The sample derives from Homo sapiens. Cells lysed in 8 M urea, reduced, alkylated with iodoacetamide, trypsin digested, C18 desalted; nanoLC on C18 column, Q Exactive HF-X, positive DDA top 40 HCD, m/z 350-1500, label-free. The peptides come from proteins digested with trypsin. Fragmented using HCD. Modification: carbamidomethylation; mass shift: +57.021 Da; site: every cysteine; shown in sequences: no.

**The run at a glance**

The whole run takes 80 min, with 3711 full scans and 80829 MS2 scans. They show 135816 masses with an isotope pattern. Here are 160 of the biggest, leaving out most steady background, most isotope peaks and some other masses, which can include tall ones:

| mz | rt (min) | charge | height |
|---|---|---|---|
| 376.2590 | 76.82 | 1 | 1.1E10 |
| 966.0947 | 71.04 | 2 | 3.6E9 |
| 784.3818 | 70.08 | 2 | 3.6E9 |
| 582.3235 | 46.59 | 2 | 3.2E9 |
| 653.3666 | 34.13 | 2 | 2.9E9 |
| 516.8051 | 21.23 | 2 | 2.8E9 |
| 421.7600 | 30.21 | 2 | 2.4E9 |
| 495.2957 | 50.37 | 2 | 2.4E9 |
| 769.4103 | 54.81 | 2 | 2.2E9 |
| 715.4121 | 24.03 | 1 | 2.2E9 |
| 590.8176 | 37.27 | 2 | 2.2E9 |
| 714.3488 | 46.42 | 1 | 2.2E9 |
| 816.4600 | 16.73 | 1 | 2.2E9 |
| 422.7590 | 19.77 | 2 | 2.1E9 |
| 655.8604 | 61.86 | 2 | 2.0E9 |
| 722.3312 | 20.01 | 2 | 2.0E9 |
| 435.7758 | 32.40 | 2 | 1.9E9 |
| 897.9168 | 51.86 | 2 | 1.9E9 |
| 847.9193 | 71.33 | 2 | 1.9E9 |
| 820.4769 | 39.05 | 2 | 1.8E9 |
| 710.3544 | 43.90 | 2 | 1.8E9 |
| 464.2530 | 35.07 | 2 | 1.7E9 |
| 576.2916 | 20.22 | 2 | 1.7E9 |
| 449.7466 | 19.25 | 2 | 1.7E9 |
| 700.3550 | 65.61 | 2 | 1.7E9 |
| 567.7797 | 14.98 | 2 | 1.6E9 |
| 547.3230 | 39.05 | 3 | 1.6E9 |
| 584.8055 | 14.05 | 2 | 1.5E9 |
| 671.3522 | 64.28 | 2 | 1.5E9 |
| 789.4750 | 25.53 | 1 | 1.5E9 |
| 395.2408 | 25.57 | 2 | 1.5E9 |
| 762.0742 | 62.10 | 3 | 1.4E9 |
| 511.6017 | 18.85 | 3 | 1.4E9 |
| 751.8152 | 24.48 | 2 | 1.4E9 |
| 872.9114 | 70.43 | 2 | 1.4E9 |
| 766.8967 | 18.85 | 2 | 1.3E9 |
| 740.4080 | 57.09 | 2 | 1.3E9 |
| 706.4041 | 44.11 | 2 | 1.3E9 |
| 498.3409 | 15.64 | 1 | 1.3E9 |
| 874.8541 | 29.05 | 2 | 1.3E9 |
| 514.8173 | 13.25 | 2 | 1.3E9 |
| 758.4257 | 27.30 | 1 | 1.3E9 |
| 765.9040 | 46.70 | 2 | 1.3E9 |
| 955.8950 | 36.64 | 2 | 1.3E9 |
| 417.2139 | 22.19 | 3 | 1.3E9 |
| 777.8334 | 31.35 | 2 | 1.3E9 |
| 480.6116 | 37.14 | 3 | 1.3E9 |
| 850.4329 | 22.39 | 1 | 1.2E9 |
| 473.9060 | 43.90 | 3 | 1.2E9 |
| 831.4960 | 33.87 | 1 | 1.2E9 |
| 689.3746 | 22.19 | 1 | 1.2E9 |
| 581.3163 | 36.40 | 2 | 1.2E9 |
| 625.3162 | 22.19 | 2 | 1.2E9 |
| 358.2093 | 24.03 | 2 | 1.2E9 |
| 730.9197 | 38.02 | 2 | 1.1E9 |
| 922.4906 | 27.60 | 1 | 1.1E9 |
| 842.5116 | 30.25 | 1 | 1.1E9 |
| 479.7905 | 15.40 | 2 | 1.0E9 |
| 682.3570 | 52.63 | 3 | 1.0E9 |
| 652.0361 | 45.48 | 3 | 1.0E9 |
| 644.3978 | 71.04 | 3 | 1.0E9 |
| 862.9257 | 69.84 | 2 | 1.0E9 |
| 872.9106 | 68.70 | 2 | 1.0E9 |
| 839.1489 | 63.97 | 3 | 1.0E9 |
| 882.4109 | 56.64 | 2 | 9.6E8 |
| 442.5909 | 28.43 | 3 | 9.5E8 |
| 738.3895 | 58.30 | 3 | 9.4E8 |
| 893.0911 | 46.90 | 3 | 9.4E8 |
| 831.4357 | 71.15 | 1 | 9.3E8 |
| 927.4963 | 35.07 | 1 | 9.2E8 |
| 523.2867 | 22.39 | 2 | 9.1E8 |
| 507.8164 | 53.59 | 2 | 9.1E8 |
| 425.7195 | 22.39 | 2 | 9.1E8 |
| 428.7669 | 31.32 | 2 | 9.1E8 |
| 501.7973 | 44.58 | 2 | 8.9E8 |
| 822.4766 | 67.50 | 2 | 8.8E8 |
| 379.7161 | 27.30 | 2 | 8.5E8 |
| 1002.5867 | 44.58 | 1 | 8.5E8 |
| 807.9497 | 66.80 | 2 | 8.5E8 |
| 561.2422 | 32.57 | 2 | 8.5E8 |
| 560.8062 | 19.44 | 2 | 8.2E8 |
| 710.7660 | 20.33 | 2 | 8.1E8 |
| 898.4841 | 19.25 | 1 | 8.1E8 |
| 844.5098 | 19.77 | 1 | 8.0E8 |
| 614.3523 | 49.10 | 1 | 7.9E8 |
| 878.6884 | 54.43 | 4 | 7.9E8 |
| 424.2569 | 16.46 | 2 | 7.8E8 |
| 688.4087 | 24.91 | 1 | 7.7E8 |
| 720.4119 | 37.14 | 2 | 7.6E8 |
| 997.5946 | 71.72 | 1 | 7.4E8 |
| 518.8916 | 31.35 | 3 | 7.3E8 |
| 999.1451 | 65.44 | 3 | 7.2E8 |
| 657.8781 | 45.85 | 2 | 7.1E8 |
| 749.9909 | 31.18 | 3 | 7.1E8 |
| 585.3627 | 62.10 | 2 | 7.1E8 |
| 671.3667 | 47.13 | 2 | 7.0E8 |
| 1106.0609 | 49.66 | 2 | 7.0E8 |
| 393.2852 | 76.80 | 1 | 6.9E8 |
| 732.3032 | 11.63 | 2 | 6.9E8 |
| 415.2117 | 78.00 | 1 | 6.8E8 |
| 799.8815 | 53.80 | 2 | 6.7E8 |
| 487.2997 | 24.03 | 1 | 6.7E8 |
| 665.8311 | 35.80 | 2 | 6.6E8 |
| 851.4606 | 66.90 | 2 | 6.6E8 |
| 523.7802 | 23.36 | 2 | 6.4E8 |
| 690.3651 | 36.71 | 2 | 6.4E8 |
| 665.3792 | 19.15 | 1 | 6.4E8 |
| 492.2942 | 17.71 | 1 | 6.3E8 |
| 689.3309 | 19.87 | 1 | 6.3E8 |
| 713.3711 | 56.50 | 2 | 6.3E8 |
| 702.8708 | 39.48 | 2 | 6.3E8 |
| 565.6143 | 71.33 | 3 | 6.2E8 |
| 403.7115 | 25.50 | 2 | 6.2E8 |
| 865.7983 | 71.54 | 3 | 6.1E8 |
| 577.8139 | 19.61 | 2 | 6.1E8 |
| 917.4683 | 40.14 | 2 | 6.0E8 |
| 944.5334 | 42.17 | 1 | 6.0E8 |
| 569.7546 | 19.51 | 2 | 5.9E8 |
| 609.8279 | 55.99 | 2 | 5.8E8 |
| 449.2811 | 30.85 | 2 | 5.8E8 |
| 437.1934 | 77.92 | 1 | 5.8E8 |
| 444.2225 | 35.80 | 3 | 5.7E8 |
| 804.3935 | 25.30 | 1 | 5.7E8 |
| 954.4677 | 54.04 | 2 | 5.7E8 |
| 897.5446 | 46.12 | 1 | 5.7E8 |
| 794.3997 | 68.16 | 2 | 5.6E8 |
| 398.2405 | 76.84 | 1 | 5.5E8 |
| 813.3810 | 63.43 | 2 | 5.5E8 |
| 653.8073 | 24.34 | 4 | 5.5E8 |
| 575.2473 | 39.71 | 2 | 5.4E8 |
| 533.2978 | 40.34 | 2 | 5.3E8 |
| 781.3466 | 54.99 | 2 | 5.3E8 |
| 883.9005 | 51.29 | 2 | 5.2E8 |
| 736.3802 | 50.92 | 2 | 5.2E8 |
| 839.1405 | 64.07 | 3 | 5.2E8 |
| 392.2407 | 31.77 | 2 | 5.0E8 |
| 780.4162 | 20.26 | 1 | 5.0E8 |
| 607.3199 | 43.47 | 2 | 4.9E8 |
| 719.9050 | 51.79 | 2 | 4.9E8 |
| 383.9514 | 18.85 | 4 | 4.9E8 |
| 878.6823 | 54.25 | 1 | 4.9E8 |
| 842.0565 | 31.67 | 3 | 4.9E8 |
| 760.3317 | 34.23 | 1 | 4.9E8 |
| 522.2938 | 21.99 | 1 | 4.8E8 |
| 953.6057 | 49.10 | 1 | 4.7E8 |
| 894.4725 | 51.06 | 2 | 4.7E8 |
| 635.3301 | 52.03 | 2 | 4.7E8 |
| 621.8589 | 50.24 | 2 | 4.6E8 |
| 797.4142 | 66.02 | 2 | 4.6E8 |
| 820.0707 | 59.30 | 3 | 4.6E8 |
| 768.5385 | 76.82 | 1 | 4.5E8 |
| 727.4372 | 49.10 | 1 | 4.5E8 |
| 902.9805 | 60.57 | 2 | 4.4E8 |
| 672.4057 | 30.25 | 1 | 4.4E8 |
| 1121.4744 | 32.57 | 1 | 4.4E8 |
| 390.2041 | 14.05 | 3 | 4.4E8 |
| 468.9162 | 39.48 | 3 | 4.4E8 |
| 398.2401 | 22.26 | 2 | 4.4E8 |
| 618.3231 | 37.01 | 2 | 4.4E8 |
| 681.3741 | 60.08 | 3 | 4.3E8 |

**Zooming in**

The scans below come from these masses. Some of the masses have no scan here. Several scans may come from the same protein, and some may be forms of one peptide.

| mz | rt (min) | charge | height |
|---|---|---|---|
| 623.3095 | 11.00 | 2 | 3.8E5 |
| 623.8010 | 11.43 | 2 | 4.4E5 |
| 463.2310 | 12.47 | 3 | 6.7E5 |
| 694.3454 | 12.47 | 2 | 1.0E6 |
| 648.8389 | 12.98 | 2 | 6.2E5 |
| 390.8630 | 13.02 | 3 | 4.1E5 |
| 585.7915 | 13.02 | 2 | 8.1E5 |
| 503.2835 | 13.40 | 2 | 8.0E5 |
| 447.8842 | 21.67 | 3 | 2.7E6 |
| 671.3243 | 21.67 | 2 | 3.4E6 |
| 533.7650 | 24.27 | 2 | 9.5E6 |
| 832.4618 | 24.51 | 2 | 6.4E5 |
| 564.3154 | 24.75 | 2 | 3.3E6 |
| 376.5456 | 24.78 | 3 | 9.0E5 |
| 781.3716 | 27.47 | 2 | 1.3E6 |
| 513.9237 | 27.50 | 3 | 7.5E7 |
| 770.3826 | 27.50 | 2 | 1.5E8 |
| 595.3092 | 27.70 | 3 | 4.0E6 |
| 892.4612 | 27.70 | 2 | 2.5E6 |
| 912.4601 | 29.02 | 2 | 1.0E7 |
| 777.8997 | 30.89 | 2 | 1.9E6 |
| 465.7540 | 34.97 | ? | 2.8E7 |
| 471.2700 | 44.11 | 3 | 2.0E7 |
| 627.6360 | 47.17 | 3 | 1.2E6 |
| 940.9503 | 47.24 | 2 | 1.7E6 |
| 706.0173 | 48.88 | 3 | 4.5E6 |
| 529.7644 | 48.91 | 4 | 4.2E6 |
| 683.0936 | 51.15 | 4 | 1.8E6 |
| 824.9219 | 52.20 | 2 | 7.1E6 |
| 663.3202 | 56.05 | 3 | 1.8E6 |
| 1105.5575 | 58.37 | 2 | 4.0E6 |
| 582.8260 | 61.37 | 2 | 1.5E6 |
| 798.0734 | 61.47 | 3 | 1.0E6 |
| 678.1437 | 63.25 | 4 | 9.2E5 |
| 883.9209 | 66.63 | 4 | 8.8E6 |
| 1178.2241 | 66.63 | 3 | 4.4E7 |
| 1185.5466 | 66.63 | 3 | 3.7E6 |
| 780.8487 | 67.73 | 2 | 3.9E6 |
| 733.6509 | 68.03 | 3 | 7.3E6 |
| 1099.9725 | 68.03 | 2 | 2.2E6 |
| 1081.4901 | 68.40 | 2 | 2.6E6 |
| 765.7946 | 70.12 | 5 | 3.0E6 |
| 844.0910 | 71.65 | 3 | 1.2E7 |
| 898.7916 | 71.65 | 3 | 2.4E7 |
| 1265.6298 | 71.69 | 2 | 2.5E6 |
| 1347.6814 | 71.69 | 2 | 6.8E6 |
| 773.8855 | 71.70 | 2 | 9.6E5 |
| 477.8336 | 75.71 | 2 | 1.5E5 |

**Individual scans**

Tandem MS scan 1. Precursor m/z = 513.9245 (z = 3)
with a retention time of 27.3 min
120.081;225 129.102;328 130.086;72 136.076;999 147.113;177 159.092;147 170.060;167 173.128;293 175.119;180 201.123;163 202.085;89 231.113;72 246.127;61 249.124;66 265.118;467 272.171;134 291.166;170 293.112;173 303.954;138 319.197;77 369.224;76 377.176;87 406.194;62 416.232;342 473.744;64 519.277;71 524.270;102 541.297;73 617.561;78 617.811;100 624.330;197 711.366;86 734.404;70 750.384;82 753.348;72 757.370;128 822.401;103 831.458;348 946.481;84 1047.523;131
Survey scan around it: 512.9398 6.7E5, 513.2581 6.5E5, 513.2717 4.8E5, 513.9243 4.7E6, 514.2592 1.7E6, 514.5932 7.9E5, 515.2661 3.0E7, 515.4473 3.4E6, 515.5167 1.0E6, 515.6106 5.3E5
Ions assigned: 136.076 is Y immonium | 265.118 is a2 | 831.458 is y8 | 416.232 is y8^2 | 129.102 is y1-H2O | 173.128 is int SL-CO | 624.330 is y12^2 | 147.113 is y1 | 293.112 is b2 | 291.166 is y3 | 201.123 is int SL | 1047.523 is y10 | 524.270 is y10^2 | 946.481 is y9 | 541.297 is int PSKLD | 130.086 is y1-NH3 | 519.277 is y5 | 734.404 is y7 | 473.744 is y9^2 | 406.194 is y4
Best match: YESLTDPSKLDSGK
ID confidence: secure

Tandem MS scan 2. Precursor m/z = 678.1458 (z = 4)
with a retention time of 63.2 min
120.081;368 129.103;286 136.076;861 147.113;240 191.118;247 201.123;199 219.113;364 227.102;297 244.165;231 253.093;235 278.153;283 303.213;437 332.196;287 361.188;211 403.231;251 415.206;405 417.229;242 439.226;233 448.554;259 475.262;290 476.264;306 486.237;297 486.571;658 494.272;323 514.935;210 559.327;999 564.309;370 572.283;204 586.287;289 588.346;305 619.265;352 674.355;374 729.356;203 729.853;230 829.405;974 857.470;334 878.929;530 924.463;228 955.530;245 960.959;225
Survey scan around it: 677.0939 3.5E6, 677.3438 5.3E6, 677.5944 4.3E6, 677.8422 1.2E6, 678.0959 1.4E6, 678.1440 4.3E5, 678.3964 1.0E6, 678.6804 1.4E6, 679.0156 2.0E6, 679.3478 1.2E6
Ions assigned: 303.213 is y2 | 857.470 is b15^2 | 588.346 is y5 | 475.262 is y4 | 955.530 is b17^2 | 361.188 is b6^2
Best match: NELHNLLDKPQLQGIPVLVLGN[Deamidated]KR
ID confidence: uncertain

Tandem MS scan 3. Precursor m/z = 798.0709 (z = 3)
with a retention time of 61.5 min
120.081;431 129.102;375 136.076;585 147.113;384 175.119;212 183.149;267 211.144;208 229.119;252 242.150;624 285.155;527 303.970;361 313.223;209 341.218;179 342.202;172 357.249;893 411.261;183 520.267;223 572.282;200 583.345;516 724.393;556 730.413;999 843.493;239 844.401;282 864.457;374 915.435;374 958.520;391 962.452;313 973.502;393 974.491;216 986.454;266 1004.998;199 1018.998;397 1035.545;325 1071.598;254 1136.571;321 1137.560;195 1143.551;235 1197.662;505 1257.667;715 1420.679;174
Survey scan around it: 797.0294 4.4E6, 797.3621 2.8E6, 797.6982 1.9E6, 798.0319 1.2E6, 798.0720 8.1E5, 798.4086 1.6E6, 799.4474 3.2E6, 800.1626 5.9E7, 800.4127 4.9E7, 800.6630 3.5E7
Ions assigned: 730.413 is y6 | 357.249 is y3 | 136.076 is Y immonium | 583.345 is y5 | 120.081 is F immonium | 973.502 is y8 | 147.113 is y1 | 129.102 is y1-H2O | 915.435 is b8 | 1136.571 is y9 | 1143.551 is b10 | 313.223 is int ALK | 572.282 is b10^2 | 342.202 is int VEL
Best match: N[Deamidated]ALKQETEVELYNEFPEPIK
ID confidence: probable

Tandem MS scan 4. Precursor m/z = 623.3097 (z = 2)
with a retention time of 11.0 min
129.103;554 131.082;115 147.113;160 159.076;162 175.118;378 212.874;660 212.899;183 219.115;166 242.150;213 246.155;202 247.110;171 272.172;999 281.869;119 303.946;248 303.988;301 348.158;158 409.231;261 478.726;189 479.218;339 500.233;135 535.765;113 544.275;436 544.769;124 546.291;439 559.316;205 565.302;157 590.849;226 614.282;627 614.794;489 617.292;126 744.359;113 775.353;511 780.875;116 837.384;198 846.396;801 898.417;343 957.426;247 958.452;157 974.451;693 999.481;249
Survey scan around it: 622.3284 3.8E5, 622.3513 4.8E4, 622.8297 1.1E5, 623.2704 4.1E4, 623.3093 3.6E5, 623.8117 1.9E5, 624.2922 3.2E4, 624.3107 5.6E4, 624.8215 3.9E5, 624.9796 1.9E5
Ions assigned: 272.172 is y2 | 846.396 is y7 | 974.451 is b9 | 775.353 is y6 | 614.794 is precursor-NH3^2 | 546.291 is y4 | 544.275 is y9^2 | 175.118 is y1 | 479.218 is b9-NH3^2 | 409.231 is y3 | 957.426 is b9-NH3 | 242.150 is int IQ | 837.384 is b8 | 478.726 is b9-H2O^2 | 159.076 is b2 | 131.082 is a2 | 535.765 is y9-NH3^2
Best match: SAIQANDHHPR
ID confidence: secure

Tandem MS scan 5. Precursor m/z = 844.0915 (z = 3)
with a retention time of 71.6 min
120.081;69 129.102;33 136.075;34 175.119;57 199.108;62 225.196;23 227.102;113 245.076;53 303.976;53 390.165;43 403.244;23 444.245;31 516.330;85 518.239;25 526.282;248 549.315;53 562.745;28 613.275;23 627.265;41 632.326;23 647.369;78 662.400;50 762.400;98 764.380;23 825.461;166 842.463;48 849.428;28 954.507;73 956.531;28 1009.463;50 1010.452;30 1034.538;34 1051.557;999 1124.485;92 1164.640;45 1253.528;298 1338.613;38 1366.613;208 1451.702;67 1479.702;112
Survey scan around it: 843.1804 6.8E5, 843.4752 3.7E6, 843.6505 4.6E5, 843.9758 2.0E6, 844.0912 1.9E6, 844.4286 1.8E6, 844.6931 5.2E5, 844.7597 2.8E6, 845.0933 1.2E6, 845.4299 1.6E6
Ions assigned: 1051.557 is y8 | 1253.528 is b10 | 526.282 is y8^2 | 1366.613 is b11 | 825.461 is y6 | 227.102 is int PE | 1479.702 is b12 | 762.400 is b6 | 1124.485 is b9 | 516.330 is b4 | 647.369 is b5 | 954.507 is y7 | 120.081 is b2-NH3^2 | 1451.702 is a12 | 199.108 is int PE-CO | 175.119 is y1 | 549.315 is y4 | 245.076 is int DE | 1009.463 is b8 | 662.400 is y5 | 1164.640 is y9 | 390.165 is int PEY | 627.265 is b10^2 | 1338.613 is a11 | 1034.538 is y8-NH3 | 136.075 is Y immonium | 562.745 is b9^2 | 849.428 is b7 | 403.244 is b3
Best match: RVFIMDSCDELIPEYLNFIR
ID confidence: secure

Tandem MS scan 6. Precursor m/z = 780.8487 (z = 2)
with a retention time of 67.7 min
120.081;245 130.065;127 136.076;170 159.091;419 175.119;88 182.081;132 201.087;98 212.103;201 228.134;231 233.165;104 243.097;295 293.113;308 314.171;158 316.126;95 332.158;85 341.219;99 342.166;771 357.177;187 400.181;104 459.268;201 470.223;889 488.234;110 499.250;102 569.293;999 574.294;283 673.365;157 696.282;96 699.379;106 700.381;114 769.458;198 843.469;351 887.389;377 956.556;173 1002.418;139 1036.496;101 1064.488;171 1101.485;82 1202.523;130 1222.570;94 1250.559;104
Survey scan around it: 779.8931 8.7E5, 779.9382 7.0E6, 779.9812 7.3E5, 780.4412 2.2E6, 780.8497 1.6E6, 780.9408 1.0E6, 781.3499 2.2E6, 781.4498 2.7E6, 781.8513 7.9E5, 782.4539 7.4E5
Ions assigned: 159.091 is W immonium | 293.113 is y2-H2O | 212.103 is b3-H2O | 1064.488 is b11 | 136.076 is Y immonium | 1002.418 is y8 | 182.081 is y1 | 1202.523 is y10 | 1250.559 is b12 | 1036.496 is a11 | 696.282 is b7 | 1222.570 is a12 | 1101.485 is y9
Best match: ASAETVDPASLWEY plus a sodium ion in place of a proton (+21.982 Da), site not determined
ID confidence: probable

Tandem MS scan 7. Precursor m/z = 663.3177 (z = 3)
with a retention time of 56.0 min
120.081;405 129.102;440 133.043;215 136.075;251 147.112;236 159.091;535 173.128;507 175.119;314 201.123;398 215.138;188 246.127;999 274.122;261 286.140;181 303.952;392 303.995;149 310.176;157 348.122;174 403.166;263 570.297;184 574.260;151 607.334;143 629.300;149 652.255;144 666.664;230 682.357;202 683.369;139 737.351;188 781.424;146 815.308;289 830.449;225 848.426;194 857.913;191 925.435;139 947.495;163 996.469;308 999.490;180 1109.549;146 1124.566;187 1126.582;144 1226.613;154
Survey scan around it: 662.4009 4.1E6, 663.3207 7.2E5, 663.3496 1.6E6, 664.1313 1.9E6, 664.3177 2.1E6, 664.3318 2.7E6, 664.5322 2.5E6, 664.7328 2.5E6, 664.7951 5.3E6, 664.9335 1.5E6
Ions assigned: 246.127 is a2 | 129.102 is y1-H2O | 120.081 is F immonium | 996.469 is y8 | 403.166 is b3 | 274.122 is b2 | 136.075 is Y immonium | 147.112 is y1 | 133.043 is a1 | 857.913 is y14^2 | 310.176 is y2 | 1109.549 is y9 | 925.435 is y7
Best match: CLELFSELAEDKENYK
ID confidence: probable

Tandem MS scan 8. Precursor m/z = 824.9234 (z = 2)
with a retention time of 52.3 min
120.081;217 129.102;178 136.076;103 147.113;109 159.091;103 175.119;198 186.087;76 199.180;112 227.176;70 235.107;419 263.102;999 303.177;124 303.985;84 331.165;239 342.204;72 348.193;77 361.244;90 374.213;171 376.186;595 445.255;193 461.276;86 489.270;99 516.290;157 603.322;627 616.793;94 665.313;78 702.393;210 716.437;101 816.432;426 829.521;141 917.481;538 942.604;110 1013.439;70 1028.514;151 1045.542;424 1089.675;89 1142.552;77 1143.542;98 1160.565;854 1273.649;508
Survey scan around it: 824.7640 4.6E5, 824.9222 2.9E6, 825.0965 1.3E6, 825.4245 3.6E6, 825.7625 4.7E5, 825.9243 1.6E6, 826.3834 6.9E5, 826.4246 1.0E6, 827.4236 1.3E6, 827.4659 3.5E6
Ions assigned: 263.102 is b2 | 1160.565 is y11 | 603.322 is y6 | 376.186 is b3 | 917.481 is y9 | 1273.649 is y12 | 816.432 is y8 | 1045.542 is y10 | 235.107 is a2 | 120.081 is F immonium | 702.393 is y7 | 175.119 is y1 | 445.255 is y4 | 374.213 is y3 | 516.290 is y5 | 1028.514 is b9-H2O | 303.177 is y2 | 199.180 is int IL-CO | 489.270 is b4 | 1143.542 is y11-NH3 | 461.276 is a4 | 1142.552 is y11-H2O | 348.193 is a3 | 342.204 is int ILD | 227.176 is int IL
Best match: N[Deamidated]FILDQTNVSAAAQR
ID confidence: secure

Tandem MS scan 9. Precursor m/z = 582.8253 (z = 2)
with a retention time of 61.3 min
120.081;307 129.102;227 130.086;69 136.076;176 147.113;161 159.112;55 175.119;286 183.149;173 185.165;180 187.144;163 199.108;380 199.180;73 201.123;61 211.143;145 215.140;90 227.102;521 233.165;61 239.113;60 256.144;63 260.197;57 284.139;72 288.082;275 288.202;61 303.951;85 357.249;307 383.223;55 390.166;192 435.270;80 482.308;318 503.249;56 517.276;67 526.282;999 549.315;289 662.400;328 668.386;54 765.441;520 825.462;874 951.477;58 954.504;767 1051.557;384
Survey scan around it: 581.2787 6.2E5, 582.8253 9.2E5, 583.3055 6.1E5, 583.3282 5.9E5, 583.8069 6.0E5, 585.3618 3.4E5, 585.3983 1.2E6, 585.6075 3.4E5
Against scan 5, this peptide measures about 1365.62 Da lighter. Recurring here: scan 5's y1, y4, y5, y6, y7, y8 and y8^2.
Ions assigned: 526.282 is y8^2 | 825.462 is y6 | 954.504 is y7 | 227.102 is int PE | 1051.557 is y8 | 199.108 is int PE-CO | 662.400 is y5 | 120.081 is F immonium | 549.315 is y4 | 175.119 is y1 | 390.166 is int PEY | 136.076 is Y immonium | 183.149 is a2 | 211.143 is b2 | 435.270 is y3 | 517.276 is y8-H2O^2 | 288.202 is y2 | 503.249 is b4
Best match: IPEYLNFIR
ID confidence: secure

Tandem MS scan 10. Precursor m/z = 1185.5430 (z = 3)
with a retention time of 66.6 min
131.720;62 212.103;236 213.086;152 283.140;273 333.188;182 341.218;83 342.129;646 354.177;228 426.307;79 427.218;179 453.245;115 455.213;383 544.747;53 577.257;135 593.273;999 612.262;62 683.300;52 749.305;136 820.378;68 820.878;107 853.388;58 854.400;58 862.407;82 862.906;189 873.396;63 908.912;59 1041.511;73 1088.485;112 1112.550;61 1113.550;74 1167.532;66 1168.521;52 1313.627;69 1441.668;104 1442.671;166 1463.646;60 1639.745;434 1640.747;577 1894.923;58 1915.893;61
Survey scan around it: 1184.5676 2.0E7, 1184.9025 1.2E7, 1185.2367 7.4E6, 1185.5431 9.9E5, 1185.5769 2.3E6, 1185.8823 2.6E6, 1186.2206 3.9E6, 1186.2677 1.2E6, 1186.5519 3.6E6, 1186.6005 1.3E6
Ions assigned: 593.273 is y11^2 | 342.129 is int PDE | 1640.747 is y15 M+1 | 1639.745 is y15 | 455.213 is int PDEI | 283.140 is int PNA | 354.177 is int PNAA | 333.188 is y3 | 749.305 is y7 | 577.257 is y5 | 453.245 is int PNAAV | 1088.485 is y10 | 820.878 is y15^2 M+1 | 341.218 is b4 | 1113.550 is b11 M+1 | 1041.511 is b10 | 820.378 is y15^2 | 1167.532 is y11-H2O | 1112.550 is b11 | 1915.893 is b19 | 1463.646 is b14 | 544.747 is y10^2 | 1168.521 is y11-NH3
Best match: LGLGIDEDEVAAEEPNAAVPDEIPPLEGDEDASR, carrying a sodium ion in place of a proton (+21.982 Da) at an undetermined site
ID confidence: uncertain

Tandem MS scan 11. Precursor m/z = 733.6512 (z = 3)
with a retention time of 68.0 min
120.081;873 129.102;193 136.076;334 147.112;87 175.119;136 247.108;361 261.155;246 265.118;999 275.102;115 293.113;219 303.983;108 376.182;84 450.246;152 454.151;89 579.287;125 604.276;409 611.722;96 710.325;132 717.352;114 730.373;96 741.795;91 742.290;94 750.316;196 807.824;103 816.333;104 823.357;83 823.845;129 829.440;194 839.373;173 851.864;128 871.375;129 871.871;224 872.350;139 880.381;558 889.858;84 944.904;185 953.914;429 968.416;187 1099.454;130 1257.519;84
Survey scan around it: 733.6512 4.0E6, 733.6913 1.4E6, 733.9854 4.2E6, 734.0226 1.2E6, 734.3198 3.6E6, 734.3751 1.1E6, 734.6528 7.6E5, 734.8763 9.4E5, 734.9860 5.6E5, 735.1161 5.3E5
Ions assigned: 265.118 is a2 | 120.081 is F immonium | 880.381 is y16^2 | 953.914 is y17^2 | 604.276 is y5 | 136.076 is Y immonium | 261.155 is y2 | 871.871 is y16-NH3^2 | 293.113 is b2 | 129.102 is y1-H2O | 968.416 is b9-H2O | 944.904 is y17-H2O^2 | 871.375 is y16-H2O^2 | 851.864 is y15^2 | 275.102 is b2-H2O | 717.352 is y6 | 147.112 is y1 | 376.182 is y3 | 823.357 is y14^2
Best match: EYFGGFGEVESIELPMDNK plus a calcium ion in place of two protons (+37.947 Da), site not determined
ID confidence: probable

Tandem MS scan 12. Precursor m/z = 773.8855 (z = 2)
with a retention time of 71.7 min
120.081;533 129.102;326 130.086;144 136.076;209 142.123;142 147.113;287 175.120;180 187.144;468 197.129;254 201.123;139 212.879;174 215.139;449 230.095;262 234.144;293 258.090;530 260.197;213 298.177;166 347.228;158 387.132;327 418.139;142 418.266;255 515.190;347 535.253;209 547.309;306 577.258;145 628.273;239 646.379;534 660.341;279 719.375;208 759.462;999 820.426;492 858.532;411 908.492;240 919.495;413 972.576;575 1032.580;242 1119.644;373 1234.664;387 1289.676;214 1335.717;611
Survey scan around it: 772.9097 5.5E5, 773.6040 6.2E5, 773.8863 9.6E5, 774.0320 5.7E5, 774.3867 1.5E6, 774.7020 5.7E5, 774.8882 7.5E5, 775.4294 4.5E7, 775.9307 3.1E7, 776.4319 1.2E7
Ions assigned: 258.090 is b2 | 820.426 is y7 | 919.495 is y8 | 515.190 is b4 | 387.132 is b3 | 129.102 is y1-H2O | 147.113 is y1 | 230.095 is a2 | 1032.580 is y9 | 628.273 is b5 | 1289.676 is y11 | 260.197 is y2 | 535.253 is y4 | 719.375 is y6 | 130.086 is y1-NH3 | 418.139 is int CEQ
Best match: PCEQLVTALCDIK
ID confidence: secure

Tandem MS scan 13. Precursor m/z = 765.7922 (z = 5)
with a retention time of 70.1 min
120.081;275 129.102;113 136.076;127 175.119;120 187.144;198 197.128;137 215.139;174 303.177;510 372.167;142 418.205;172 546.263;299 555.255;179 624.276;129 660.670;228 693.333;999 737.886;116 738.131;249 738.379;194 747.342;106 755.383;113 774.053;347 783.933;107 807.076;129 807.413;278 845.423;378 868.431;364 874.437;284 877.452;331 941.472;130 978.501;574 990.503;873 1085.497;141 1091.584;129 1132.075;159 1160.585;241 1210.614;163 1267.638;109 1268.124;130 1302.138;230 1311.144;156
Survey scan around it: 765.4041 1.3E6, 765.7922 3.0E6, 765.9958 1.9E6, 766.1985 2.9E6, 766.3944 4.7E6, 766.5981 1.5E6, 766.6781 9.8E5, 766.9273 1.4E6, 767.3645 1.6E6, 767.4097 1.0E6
Ions assigned: 693.333 is y5 | 990.503 is b18^2 | 978.501 is y8 | 303.177 is y2 | 845.423 is b23^3 | 774.053 is b21^3 | 877.452 is y7 | 546.263 is y4 | 874.437 is b24^3 | 807.413 is b22^3 M+1 | 120.081 is F immonium | 1160.585 is b21^2 | 1302.138 is b24-H2O^2 | 660.670 is b18^3 | 187.144 is int IT-CO | 555.255 is int PWGVD | 215.139 is int IT | 418.205 is y3 | 1132.075 is b20^2 | 1311.144 is b24^2 | 372.167 is b3 | 197.128 is int VP | 1091.584 is y9 | 807.076 is b22^3 | 136.076 is Y immonium | 175.119 is y1 | 1267.638 is b23^2 | 747.342 is y6-NH3
Best match: YAHLSARPADEIAVDRDVPWGVDSLITLAFQDQR
ID confidence: probable

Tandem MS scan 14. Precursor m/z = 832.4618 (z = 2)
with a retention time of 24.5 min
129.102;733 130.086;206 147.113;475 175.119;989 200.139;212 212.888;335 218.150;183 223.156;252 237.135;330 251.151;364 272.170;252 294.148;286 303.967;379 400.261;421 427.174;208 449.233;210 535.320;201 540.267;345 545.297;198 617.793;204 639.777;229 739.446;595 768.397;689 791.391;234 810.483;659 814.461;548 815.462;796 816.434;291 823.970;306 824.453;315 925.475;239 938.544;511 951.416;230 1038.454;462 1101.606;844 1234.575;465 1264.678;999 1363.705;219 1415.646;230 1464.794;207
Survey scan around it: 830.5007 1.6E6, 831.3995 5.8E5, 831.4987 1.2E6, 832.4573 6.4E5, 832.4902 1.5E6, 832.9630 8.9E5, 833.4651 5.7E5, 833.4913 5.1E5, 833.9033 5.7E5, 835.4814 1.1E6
Ions assigned: 175.119 is y1 | 1101.606 is y9 | 810.483 is y7 | 739.446 is y6 | 938.544 is y8 | 400.261 is b4 | 272.170 is y2 | 925.475 is b8 | 200.139 is b2 | 1464.794 is y12
Best match: KATVYYQAPLEKPR
ID confidence: secure

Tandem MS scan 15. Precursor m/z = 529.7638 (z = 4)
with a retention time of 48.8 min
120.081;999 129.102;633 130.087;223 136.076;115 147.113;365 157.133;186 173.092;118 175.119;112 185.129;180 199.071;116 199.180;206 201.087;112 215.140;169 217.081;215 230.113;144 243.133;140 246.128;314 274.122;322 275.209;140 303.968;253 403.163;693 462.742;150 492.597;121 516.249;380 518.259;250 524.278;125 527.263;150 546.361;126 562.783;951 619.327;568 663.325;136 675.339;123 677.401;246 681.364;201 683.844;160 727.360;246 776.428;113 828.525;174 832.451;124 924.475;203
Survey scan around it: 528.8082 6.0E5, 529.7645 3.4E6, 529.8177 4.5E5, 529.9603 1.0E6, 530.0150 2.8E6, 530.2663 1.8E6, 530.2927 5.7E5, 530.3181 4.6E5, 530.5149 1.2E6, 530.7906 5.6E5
Relative to scan 7, this peptide measures about 128.09 Da heavier. The peaks in common include scan 7's b2, b3 and y1.
Ions assigned: 120.081 is F immonium | 562.783 is y9^2 | 403.163 is b3 | 129.102 is y1-H2O | 619.327 is y10^2 | 516.249 is b4 | 147.113 is y1 | 274.122 is b2 | 246.128 is a2 | 518.259 is y8-H2O^2 | 727.360 is y12^2 | 130.087 is y1-NH3 | 217.081 is int SE | 924.475 is y7 | 681.364 is y5 | 157.133 is int LA-CO | 185.129 is int LA | 215.140 is int LE-CO | 683.844 is y11^2 | 462.742 is y7^2 | 527.263 is y8^2 | 275.209 is y2 | 243.133 is int LE | 663.325 is b5 | 675.339 is y11-NH3^2 | 173.092 is int AE-CO | 199.071 is int SE-H2O | 136.076 is Y immonium | 201.087 is int AE
Best match: CLELFSELAEDKENYKK
ID confidence: secure

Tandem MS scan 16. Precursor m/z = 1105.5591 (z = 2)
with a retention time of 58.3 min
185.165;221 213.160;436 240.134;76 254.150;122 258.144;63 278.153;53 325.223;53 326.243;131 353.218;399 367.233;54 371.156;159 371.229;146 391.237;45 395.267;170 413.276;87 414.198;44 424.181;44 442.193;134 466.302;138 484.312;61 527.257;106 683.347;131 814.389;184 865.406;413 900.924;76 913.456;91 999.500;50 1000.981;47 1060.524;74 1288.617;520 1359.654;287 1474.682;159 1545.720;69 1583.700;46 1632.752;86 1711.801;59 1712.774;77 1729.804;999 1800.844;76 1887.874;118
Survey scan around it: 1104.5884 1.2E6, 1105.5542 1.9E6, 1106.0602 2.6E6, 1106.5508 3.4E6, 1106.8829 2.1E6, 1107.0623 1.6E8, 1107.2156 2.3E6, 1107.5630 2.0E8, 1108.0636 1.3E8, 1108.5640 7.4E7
Ions assigned: 278.153 is y2 | 999.500 is b10 | 391.237 is y3
Best match: KN[Deamidated]GQLAASVETAGDSELFLMK
ID confidence: uncertain

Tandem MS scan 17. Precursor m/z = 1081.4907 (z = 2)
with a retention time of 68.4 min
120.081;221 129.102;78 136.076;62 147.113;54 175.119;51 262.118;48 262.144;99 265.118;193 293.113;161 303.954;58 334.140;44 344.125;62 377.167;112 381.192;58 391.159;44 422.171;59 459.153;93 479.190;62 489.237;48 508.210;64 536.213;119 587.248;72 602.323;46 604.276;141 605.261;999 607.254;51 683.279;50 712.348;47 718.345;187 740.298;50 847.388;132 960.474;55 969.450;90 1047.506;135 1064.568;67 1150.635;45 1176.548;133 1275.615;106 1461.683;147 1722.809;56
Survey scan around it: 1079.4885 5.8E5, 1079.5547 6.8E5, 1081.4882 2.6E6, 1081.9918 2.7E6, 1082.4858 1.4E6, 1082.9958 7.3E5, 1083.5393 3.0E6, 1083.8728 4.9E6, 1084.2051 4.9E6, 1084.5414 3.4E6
Ions assigned: 605.261 is y5 | 120.081 is F immonium | 265.118 is a2 | 718.345 is y6 | 293.113 is b2 | 1461.683 is y13 | 1047.506 is y9 | 1176.548 is y10 | 847.388 is y7 | 536.213 is b5-H2O | 377.167 is y3 | 1275.615 is y11 | 459.153 is int PMDN[Deamidated] | 129.102 is y1-H2O | 587.248 is y5-H2O | 508.210 is y4 | 344.125 is int PMD | 136.076 is Y immonium | 479.190 is b4-H2O | 422.171 is b3-H2O | 960.474 is y8 | 147.113 is y1 | 740.298 is b7-H2O | 683.279 is b6-H2O | 262.118 is int FGG | 334.140 is int FGE | 391.159 is int GFGE
Best match: EYFGGFGEVESIELPMDN[Deamidated]K
ID confidence: secure

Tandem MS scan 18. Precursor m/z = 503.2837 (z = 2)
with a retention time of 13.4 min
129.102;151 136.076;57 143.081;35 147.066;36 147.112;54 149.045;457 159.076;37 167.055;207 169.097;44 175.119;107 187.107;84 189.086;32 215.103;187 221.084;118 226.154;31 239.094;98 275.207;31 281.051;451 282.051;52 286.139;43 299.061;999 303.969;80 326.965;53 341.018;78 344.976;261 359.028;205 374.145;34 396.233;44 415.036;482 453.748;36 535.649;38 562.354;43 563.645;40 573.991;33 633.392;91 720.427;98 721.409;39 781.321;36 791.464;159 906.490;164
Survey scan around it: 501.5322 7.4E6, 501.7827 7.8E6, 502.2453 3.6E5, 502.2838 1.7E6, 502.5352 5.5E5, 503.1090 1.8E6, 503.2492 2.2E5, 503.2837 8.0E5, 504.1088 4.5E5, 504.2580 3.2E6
Ions assigned: 215.103 is b2 | 906.490 is y9 | 791.464 is y8 | 129.102 is y1-H2O | 720.427 is y7 | 633.392 is y6 | 187.107 is a2 | 147.112 is y1 | 396.233 is y8^2 | 286.139 is b3 | 562.354 is y5 | 453.748 is y9^2 | 275.207 is y2
Best match: VN[Deamidated]ASASSLKK
ID confidence: secure

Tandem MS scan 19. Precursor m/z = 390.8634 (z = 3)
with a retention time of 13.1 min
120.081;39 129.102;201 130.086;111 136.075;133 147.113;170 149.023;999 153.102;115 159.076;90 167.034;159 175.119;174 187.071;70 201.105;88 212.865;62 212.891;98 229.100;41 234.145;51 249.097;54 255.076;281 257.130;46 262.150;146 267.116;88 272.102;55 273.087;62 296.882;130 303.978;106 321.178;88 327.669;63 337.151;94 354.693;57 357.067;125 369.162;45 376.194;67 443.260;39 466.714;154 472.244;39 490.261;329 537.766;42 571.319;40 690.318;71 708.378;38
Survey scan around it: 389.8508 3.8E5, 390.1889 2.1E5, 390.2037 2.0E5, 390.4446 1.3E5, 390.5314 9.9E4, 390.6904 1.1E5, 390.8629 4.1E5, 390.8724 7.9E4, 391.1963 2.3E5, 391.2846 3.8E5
Ions assigned: 129.102 is y1-H2O | 147.113 is y1 | 136.075 is Y immonium | 130.086 is y1-NH3 | 321.178 is y3 | 201.105 is a2 | 354.693 is y6^2 | 234.145 is y2 | 369.162 is b6^2 | 229.100 is b2 | 571.319 is y5 | 708.378 is y6
Best match: PMYAHHISSK
ID confidence: secure

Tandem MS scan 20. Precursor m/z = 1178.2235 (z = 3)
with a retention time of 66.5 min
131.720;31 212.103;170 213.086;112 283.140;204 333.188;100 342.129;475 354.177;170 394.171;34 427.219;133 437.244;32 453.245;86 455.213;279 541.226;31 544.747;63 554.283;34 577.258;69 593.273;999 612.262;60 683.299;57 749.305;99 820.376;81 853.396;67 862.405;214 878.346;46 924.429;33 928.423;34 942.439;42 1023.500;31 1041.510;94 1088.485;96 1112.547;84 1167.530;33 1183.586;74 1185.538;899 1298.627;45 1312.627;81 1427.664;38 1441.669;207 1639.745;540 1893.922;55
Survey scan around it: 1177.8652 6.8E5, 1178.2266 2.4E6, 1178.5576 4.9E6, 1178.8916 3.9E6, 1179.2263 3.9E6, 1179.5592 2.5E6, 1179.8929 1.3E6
Ions assigned: 593.273 is y11^2 | 1185.538 is y11 | 1639.745 is y15 | 342.129 is int PDE | 455.213 is int PDEI | 1441.669 is b14 | 283.140 is int PNA | 212.103 is int PN | 354.177 is int PNAA | 213.086 is int PD | 333.188 is y3 | 749.305 is y7 | 1088.485 is y10 | 1041.510 is b10 | 453.245 is int PNAAV | 1112.547 is b11 | 820.376 is y15^2 | 1312.627 is b13 | 1183.586 is b12 | 577.258 is y5 | 544.747 is y10^2 | 1893.922 is b19 | 878.346 is y8 | 1298.627 is y12 | 942.439 is b9 | 1427.664 is y13 | 924.429 is b9-H2O | 1167.530 is y11-H2O | 1023.500 is b10-H2O
Best match: LGLGIDEDEVAAEEPNAAVPDEIPPLEGDEDASR
ID confidence: probable

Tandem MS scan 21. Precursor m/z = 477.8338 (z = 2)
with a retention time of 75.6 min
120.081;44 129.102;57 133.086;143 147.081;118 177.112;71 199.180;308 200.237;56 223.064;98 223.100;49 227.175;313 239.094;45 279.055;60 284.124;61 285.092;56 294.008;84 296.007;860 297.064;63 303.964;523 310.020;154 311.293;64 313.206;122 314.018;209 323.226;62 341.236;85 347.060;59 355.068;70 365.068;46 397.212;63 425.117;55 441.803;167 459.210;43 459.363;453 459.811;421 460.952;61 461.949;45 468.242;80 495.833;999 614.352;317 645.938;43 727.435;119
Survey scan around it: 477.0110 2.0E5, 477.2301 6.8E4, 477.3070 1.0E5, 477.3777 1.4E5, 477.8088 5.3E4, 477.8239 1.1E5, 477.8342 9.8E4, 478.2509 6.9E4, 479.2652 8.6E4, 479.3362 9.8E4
Ions assigned: nothing assigned
Best match: no reliable match

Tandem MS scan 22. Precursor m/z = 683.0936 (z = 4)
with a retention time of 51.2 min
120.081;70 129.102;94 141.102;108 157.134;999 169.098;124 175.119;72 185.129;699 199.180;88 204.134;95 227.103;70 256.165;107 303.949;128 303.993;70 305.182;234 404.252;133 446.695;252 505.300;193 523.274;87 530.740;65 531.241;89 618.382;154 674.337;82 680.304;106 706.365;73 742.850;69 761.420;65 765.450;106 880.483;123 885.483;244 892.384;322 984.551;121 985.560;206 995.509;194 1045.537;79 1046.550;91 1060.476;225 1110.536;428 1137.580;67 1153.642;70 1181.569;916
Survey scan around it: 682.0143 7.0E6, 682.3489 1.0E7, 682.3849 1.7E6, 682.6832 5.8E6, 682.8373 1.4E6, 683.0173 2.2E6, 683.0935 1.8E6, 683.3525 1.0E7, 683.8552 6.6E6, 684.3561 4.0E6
Ions assigned: 129.102 is y1-H2O | 523.274 is y9^2 | 1045.537 is y9 | 706.365 is y6 | 227.103 is b2-NH3 | 120.081 is F immonium | 742.850 is b13^2
Best match: KDTSNHFHVFVGDLSPEITTEDIK
ID confidence: uncertain
Probable second peptide in the scan: ALADDDFLTVTGK [z=2] - 185.129 is b2 | 204.134 is y2 | 256.165 is b3 | 305.182 is y3 | 404.252 is y4 | 505.300 is y5 | 618.382 is y6 | 765.450 is y7 | 880.483 is y8 | 995.509 is y9 | 1110.536 is y10 | 1181.569 is y11

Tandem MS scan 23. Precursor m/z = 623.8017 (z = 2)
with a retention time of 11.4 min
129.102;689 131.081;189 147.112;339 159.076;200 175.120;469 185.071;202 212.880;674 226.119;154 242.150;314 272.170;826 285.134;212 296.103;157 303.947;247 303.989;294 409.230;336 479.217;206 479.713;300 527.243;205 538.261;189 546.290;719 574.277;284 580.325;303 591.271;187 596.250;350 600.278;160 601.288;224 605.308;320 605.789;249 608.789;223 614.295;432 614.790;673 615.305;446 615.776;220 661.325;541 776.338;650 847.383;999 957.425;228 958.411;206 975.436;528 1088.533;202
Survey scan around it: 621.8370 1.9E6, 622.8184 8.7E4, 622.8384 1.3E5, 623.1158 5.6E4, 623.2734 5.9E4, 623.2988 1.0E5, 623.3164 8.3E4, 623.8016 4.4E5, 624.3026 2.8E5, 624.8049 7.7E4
Compared with scan 4, the neutral mass is about 0.98 Da heavier. Shared peaks include that scan's b2, y1, y2, y3 and y4. Shifted by that mass: scan 4's b9 to 975.436, y6 to 776.338, y7 to 847.383.
Ions assigned: 847.383 is y7 | 272.170 is y2 | 546.290 is y4 | 614.790 is precursor-H2O^2 | 776.338 is y6 | 661.325 is y5 | 975.436 is b9 | 175.120 is y1 | 409.230 is y3 | 242.150 is int IQ | 479.713 is b9-NH3^2 | 957.425 is b9-H2O | 958.411 is b9-NH3 | 479.217 is b9-H2O^2 | 1088.533 is y9 | 159.076 is b2 | 131.081 is a2
Best match: SAIQAN[Deamidated]DHHPR
ID confidence: secure

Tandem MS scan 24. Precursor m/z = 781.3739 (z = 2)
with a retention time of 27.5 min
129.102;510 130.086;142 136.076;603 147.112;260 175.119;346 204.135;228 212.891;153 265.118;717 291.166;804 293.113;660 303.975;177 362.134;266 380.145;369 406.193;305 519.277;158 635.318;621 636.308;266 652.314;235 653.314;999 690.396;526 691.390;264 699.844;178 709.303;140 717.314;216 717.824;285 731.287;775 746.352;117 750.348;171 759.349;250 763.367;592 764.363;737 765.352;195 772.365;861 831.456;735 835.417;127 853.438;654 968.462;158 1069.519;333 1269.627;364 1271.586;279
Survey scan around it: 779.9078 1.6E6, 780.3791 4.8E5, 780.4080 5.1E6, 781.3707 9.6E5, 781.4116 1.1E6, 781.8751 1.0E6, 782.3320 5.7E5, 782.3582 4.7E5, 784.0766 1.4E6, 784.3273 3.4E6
Relative to scan 1, this peptide measures about 21.98 Da heavier. Recurring here: that scan's b2, y1, y3, y4, y5 and y8. Moved by the same mass, divided by the ion's charge: scan 1's y9 to 968.462, y10 to 1069.519, y12^2 to 635.318.
Ions assigned: 772.365 is precursor-H2O^2 | 291.166 is y3 | 731.287 is b6 | 831.456 is y8 | 265.118 is a2 | 293.113 is b2 | 635.318 is y12^2 | 136.076 is Y immonium | 129.102 is y1-H2O | 380.145 is b3 | 1269.627 is y12 | 1069.519 is y10 | 406.193 is y4 | 1271.586 is b11 | 362.134 is b3-H2O | 147.112 is y1 | 204.135 is y2 | 699.844 is y13^2 | 968.462 is y9 | 519.277 is y5 | 130.086 is y1-NH3
Best match: YESLTDPSKLDSGK plus a sodium ion in place of a proton (+21.982 Da), site not determined
ID confidence: probable

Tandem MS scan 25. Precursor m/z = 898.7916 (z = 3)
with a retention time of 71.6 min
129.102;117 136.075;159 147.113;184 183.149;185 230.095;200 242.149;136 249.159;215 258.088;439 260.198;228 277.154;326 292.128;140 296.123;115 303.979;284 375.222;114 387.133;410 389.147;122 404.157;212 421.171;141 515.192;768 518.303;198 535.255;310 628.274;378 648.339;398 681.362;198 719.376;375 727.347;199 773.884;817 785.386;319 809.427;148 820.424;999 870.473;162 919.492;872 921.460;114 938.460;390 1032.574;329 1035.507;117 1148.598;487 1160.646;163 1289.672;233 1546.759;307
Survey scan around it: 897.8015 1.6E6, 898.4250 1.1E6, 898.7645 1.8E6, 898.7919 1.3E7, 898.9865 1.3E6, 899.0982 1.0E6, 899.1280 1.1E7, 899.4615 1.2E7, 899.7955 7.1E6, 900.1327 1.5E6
Against scan 12, the neutral mass is about 1147.60 Da heavier. The peaks in common include scan 12's y1, y2, y4, y6, y7, y8, y9 and y11.
Ions assigned: 820.424 is y7 | 919.492 is y8 | 773.884 is y13^2 | 515.192 is int PCEQ | 1148.598 is b9 | 387.133 is int PCE | 648.339 is y5 | 938.460 is b7 | 628.274 is int PCEQL | 719.376 is y6 | 1032.574 is y9 | 277.154 is b2 | 535.255 is y4 | 1546.759 is y13 | 1289.672 is y11 | 260.198 is y2 | 249.159 is a2 | 727.347 is int PCEQLV | 681.362 is b5 | 518.303 is b4 | 147.113 is y1 | 136.075 is Y immonium | 809.427 is b6 | 421.171 is int YQE | 292.128 is int QY | 242.149 is int LQ | 389.147 is int LCD | 129.102 is y1-H2O | 1035.507 is b8 | 375.222 is y3
Best match: YLLQYQEPIPCEQLVTALCDIK
ID confidence: secure

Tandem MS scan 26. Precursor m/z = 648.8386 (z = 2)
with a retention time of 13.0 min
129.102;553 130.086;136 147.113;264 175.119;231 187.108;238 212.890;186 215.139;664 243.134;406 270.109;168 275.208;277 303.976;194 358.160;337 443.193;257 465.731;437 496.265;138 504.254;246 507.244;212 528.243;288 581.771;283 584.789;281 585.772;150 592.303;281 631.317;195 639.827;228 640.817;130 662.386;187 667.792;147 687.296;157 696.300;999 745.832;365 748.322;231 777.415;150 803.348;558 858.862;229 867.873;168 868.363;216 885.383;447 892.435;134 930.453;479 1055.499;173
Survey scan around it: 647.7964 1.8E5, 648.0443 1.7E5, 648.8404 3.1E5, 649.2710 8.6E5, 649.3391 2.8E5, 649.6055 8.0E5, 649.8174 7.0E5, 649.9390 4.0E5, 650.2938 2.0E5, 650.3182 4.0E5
Ions assigned: 885.383 is y7 | 528.243 is y9^2 | 584.789 is y10^2 | 443.193 is y7^2 | 504.254 is y4 | 175.119 is y1 | 748.322 is y6 | 639.827 is precursor-H2O^2 | 868.363 is y7-NH3 | 1055.499 is y9
Best match: KLGIHEDSQNR
ID confidence: secure

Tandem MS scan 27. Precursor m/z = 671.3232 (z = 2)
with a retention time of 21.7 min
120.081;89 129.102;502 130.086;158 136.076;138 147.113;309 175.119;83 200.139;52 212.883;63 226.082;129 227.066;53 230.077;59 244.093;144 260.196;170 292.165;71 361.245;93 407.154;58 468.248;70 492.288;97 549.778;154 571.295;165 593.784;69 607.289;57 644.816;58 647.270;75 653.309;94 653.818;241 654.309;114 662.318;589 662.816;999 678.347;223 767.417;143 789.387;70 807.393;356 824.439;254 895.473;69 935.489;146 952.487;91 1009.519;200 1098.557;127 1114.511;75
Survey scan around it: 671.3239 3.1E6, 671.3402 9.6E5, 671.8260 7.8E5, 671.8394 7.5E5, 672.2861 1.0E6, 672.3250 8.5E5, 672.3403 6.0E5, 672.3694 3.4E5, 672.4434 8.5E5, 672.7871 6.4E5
Ions assigned: 662.816 is precursor-NH3^2 | 662.318 is precursor-H2O^2 | 129.102 is y1-H2O | 807.393 is y7 | 147.113 is y1 | 678.347 is y6 | 260.196 is y2 | 130.086 is y1-NH3 | 549.778 is y9^2 | 935.489 is y8 | 244.093 is b2 | 136.076 is Y immonium | 226.082 is b2-H2O | 1098.557 is y9 | 492.288 is y4 | 361.245 is y3 | 647.270 is b5-NH3 | 292.165 is int YK | 468.248 is y8^2 | 789.387 is y7-H2O | 407.154 is b3 | 607.289 is y10^2 | 227.066 is b2-NH3
Best match: QDYKEGEMTLK
ID confidence: secure
Probable second peptide in the scan: FGQGGAGPVGGQGPR [z=2] - 175.119 is y1 | 571.295 is y6 | 767.417 is y8 | 824.439 is y9 | 895.473 is y10 | 1009.519 is y12

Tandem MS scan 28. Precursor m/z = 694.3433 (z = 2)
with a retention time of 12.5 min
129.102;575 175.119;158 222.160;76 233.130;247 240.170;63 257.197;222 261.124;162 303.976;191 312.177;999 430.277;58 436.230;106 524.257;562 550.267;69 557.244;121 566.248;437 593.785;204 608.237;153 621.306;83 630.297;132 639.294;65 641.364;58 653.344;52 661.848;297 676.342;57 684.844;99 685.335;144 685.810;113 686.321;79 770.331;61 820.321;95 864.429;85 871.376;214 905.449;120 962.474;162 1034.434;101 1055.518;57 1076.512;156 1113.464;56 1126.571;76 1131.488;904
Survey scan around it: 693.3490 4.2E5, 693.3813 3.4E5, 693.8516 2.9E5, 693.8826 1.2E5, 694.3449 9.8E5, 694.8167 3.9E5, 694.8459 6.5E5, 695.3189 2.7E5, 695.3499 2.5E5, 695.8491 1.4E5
Ions assigned: 312.177 is y2 | 1131.488 is y9 | 524.257 is y4 | 566.248 is y9^2 | 233.130 is int PY-CO | 257.197 is b2 | 871.376 is y7 | 261.124 is int PY | 175.119 is y1 | 1076.512 is b9 | 608.237 is int PYTMD | 685.335 is precursor-H2O^2 | 630.297 is y10^2 | 557.244 is y9-H2O^2 | 1034.434 is y8 | 864.429 is b7 | 240.170 is b2-NH3 | 770.331 is y6
Best match: KKPYTMDPDHR
ID confidence: secure

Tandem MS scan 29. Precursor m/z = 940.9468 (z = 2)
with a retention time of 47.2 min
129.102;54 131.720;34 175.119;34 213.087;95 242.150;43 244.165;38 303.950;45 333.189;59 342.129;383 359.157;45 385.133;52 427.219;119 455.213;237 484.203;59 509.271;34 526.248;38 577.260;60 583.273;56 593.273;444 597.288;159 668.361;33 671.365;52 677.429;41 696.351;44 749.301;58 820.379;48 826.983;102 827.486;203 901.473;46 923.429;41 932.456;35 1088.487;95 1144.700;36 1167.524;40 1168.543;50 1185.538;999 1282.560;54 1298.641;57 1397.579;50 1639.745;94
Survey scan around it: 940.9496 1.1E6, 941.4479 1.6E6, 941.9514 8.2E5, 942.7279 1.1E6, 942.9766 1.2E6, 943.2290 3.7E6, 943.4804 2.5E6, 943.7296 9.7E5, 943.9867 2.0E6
Relative to scan 20, the neutral mass is about 1651.77 Da lighter. The peaks in common include that scan's y3, y5, y7, y10, y11, y11^2, y15 and y15^2. Moved by the same mass: that scan's b19 to 242.150 (b3 here).
Ions assigned: 1185.538 is y11 | 593.273 is y11^2 | 342.129 is int PDE | 455.213 is int PDEI | 213.087 is int PD | 1088.487 is y10 | 1639.745 is y15 | 577.260 is y5 | 333.189 is y3 | 749.301 is y7 | 583.273 is b6 | 820.379 is y15^2 | 696.351 is b7 | 242.150 is b3 | 1167.524 is y11-H2O | 175.119 is y1 | 668.361 is a7
Best match: AAVPDEIPPLEGDEDASR
ID confidence: probable

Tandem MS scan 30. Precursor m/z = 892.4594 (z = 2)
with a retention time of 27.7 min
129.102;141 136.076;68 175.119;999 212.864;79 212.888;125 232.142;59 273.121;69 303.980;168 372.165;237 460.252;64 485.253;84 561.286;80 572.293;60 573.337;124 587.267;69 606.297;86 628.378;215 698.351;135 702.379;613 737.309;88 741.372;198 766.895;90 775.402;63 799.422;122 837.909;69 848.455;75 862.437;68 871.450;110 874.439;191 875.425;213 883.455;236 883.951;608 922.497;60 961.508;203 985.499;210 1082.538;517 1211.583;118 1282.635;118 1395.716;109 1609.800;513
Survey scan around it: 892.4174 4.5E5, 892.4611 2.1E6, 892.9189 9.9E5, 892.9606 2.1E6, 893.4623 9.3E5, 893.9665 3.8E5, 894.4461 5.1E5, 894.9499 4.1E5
Ions assigned: 175.119 is y1 | 702.379 is y6 | 883.951 is precursor-NH3^2 | 1082.538 is b10 | 1609.800 is b15 | 372.165 is b3 | 883.455 is precursor-H2O^2 | 985.499 is y9 | 698.351 is b13^2 | 573.337 is y5 | 799.422 is b7 | 1282.635 is y12-NH3 | 1211.583 is b11 | 1395.716 is b13 | 766.895 is y14-NH3^2 | 606.297 is b11^2 | 485.253 is b4 | 273.121 is y2-NH3 | 136.076 is Y immonium | 460.252 is y4 | 775.402 is y14^2 | 572.293 is b5
Best match: YAHLSARPADEIAVDR
ID confidence: secure

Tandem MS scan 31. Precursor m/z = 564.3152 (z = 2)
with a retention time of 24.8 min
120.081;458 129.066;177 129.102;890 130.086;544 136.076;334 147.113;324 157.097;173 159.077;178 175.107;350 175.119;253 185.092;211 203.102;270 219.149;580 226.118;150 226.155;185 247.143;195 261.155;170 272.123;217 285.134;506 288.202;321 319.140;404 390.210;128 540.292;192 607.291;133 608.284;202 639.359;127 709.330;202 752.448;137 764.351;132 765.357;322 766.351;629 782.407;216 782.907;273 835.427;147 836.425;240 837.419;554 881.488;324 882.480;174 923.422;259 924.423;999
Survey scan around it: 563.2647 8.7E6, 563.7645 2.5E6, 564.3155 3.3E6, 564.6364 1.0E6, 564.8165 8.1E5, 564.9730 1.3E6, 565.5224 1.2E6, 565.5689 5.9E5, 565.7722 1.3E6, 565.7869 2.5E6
Ions assigned: 129.102 is y1-H2O | 219.149 is a2 | 130.086 is y1-NH3 | 120.081 is F immonium | 881.488 is y7 | 147.113 is y1 | 836.425 is b7-NH3 | 247.143 is b2 | 540.292 is y4 | 752.448 is y6 | 639.359 is y5
Best match: FVELVHQQK
ID confidence: secure

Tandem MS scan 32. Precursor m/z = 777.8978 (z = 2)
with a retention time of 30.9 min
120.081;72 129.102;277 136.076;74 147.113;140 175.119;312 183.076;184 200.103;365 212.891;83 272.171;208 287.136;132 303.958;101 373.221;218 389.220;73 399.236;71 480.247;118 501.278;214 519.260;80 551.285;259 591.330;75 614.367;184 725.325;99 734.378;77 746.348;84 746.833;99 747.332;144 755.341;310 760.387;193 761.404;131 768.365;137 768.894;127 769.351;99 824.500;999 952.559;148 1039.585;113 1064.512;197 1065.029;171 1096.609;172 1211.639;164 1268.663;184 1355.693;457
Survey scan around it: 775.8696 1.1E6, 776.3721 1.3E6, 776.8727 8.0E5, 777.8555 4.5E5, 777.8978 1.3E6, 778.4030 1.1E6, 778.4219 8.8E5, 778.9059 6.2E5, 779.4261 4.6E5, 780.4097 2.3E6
Ions assigned: 824.500 is y7 | 1355.693 is y13 | 200.103 is b2 | 175.119 is y1 | 373.221 is y3 | 501.278 is y4 | 272.171 is y2 | 1268.663 is y12 | 183.076 is b2-NH3 | 614.367 is y5 | 1096.609 is y10 | 1211.639 is y11 | 952.559 is y8 | 287.136 is b3 | 768.894 is precursor-H2O^2 | 1039.585 is y9
Best match: AQSGN[Deamidated]GSQPLLQTPR
ID confidence: secure

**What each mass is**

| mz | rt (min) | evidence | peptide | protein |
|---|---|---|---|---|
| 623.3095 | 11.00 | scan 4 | SAIQANDHHPR | SLC7A2 |
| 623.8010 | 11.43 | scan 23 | SAIQAN[Deamidated]DHHPR | SLC7A2 |
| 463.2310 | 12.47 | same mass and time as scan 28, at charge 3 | KKPYTMDPDHR | AP3B1 |
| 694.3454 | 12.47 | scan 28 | KKPYTMDPDHR | AP3B1 |
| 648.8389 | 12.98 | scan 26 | KLGIHEDSQNR | HSP90AA1 |
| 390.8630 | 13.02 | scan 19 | PMYAHHISSK | THOC2 |
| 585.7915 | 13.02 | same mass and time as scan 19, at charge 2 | PMYAHHISSK | THOC2 |
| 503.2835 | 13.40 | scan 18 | VN[Deamidated]ASASSLKK | FSCN1 |
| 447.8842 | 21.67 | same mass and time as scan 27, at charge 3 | QDYKEGEMTLK | PSMA4 |
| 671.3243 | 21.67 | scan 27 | QDYKEGEMTLK | PSMA4 |
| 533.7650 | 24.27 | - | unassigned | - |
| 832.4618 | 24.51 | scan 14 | KATVYYQAPLEKPR | ATAD2 |
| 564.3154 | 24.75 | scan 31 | FVELVHQQK | THOC2 |
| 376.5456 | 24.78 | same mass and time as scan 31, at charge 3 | FVELVHQQK | THOC2 |
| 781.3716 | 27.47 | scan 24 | YESLTDPSKLDSGK with a sodium ion in place of a proton (+21.982 Da); the site is not settled | HSP90AB1 (or a close relative) |
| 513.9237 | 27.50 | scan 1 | YESLTDPSKLDSGK | HSP90AB1 (or a close relative) |
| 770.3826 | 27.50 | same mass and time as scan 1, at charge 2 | YESLTDPSKLDSGK | HSP90AB1 (or a close relative) |
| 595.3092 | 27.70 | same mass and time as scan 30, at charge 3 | YAHLSARPADEIAVDR | FSCN1 |
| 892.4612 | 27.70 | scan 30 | YAHLSARPADEIAVDR | FSCN1 |
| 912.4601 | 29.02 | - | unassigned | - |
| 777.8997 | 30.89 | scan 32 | AQSGN[Deamidated]GSQPLLQTPR | SPRY2 |
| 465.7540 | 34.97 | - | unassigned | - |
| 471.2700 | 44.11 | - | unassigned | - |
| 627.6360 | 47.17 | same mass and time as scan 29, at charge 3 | AAVPDEIPPLEGDEDASR | HSP90AB1 |
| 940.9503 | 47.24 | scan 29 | AAVPDEIPPLEGDEDASR | HSP90AB1 |
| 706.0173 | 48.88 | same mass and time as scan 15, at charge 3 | CLELFSELAEDKENYKK | HSP90AB1 |
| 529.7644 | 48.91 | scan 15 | CLELFSELAEDKENYKK | HSP90AB1 |
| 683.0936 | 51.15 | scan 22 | KDTSNHFHVFVGDLSPEITTEDIK (uncertain) | TIAL1, if the peptide is right |
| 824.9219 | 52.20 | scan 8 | N[Deamidated]FILDQTNVSAAAQR | HNRNPU |
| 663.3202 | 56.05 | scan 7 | CLELFSELAEDKENYK | HSP90AB1 |
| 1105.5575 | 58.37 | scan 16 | KN[Deamidated]GQLAASVETAGDSELFLMK (only a guess) | FSCN1, if the peptide is right |
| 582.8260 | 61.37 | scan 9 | IPEYLNFIR | HSP90AB1 (or a close relative) |
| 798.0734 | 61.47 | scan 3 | N[Deamidated]ALKQETEVELYNEFPEPIK | RAB7A |
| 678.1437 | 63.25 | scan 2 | NELHNLLDKPQLQGIPVLVLGN[Deamidated]KR (uncertain) | ARL8B (or a close relative), if the peptide is right |
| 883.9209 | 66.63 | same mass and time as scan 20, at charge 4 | LGLGIDEDEVAAEEPNAAVPDEIPPLEGDEDASR | HSP90AB1 |
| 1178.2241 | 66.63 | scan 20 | LGLGIDEDEVAAEEPNAAVPDEIPPLEGDEDASR | HSP90AB1 |
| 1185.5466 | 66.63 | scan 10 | LGLGIDEDEVAAEEPNAAVPDEIPPLEGDEDASR, carrying a sodium ion in place of a proton (+21.982 Da) at an undetermined site (only a guess) | HSP90AB1, if the peptide is right |
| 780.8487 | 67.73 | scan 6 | ASAETVDPASLWEY, carrying a sodium ion in place of a proton (+21.982 Da) at an undetermined site | FSCN1 |
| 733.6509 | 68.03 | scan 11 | EYFGGFGEVESIELPMDNK with a calcium ion in place of two protons (+37.947 Da) (unlocalised) | HNRNPD |
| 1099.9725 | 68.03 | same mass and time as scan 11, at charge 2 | EYFGGFGEVESIELPMDNK plus a calcium ion in place of two protons (+37.947 Da), site not determined | HNRNPD |
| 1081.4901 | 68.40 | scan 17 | EYFGGFGEVESIELPMDN[Deamidated]K | HNRNPD |
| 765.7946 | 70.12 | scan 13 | YAHLSARPADEIAVDRDVPWGVDSLITLAFQDQR | FSCN1 |
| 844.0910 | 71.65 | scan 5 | RVFIMDSCDELIPEYLNFIR | HSP90AB1 |
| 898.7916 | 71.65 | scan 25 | YLLQYQEPIPCEQLVTALCDIK | PSMA4 |
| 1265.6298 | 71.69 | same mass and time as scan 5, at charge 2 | RVFIMDSCDELIPEYLNFIR | HSP90AB1 |
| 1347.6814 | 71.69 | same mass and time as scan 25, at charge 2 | YLLQYQEPIPCEQLVTALCDIK | PSMA4 |
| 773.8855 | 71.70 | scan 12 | PCEQLVTALCDIK | PSMA4 |
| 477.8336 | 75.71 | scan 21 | unassigned | - |

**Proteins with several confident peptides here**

- Scans 1, 5, 7, 9, 15, 20, 24 and 29: 7 peptides of Heat shock protein HSP 90-beta (HSP90AB1, P08238). These scans cover residues 56-69, 359-378, 412-428 and 686-719 of its 724 residues. 2 of the peptides could also come from a close relative. Scan 10 may belong here too.
- Scans 6, 13, 18 and 30: 4 peptides of Fascin (FSCN1, Q16658). These scans cover residues 33-42, 152-185 and 480-493 of its 493 residues. Scan 16 may belong here too.
- Scans 12, 25 and 27: 3 peptides of Proteasome subunit alpha type-4 (PSMA4, P25789). These scans cover residues 97-118 and 177-187 of its 261 residues.
- Scans 19 and 31: 2 peptides of THO complex subunit 2 (THOC2, Q8NI27). These scans cover residues 820-829 and 999-1007 of its 1593 residues.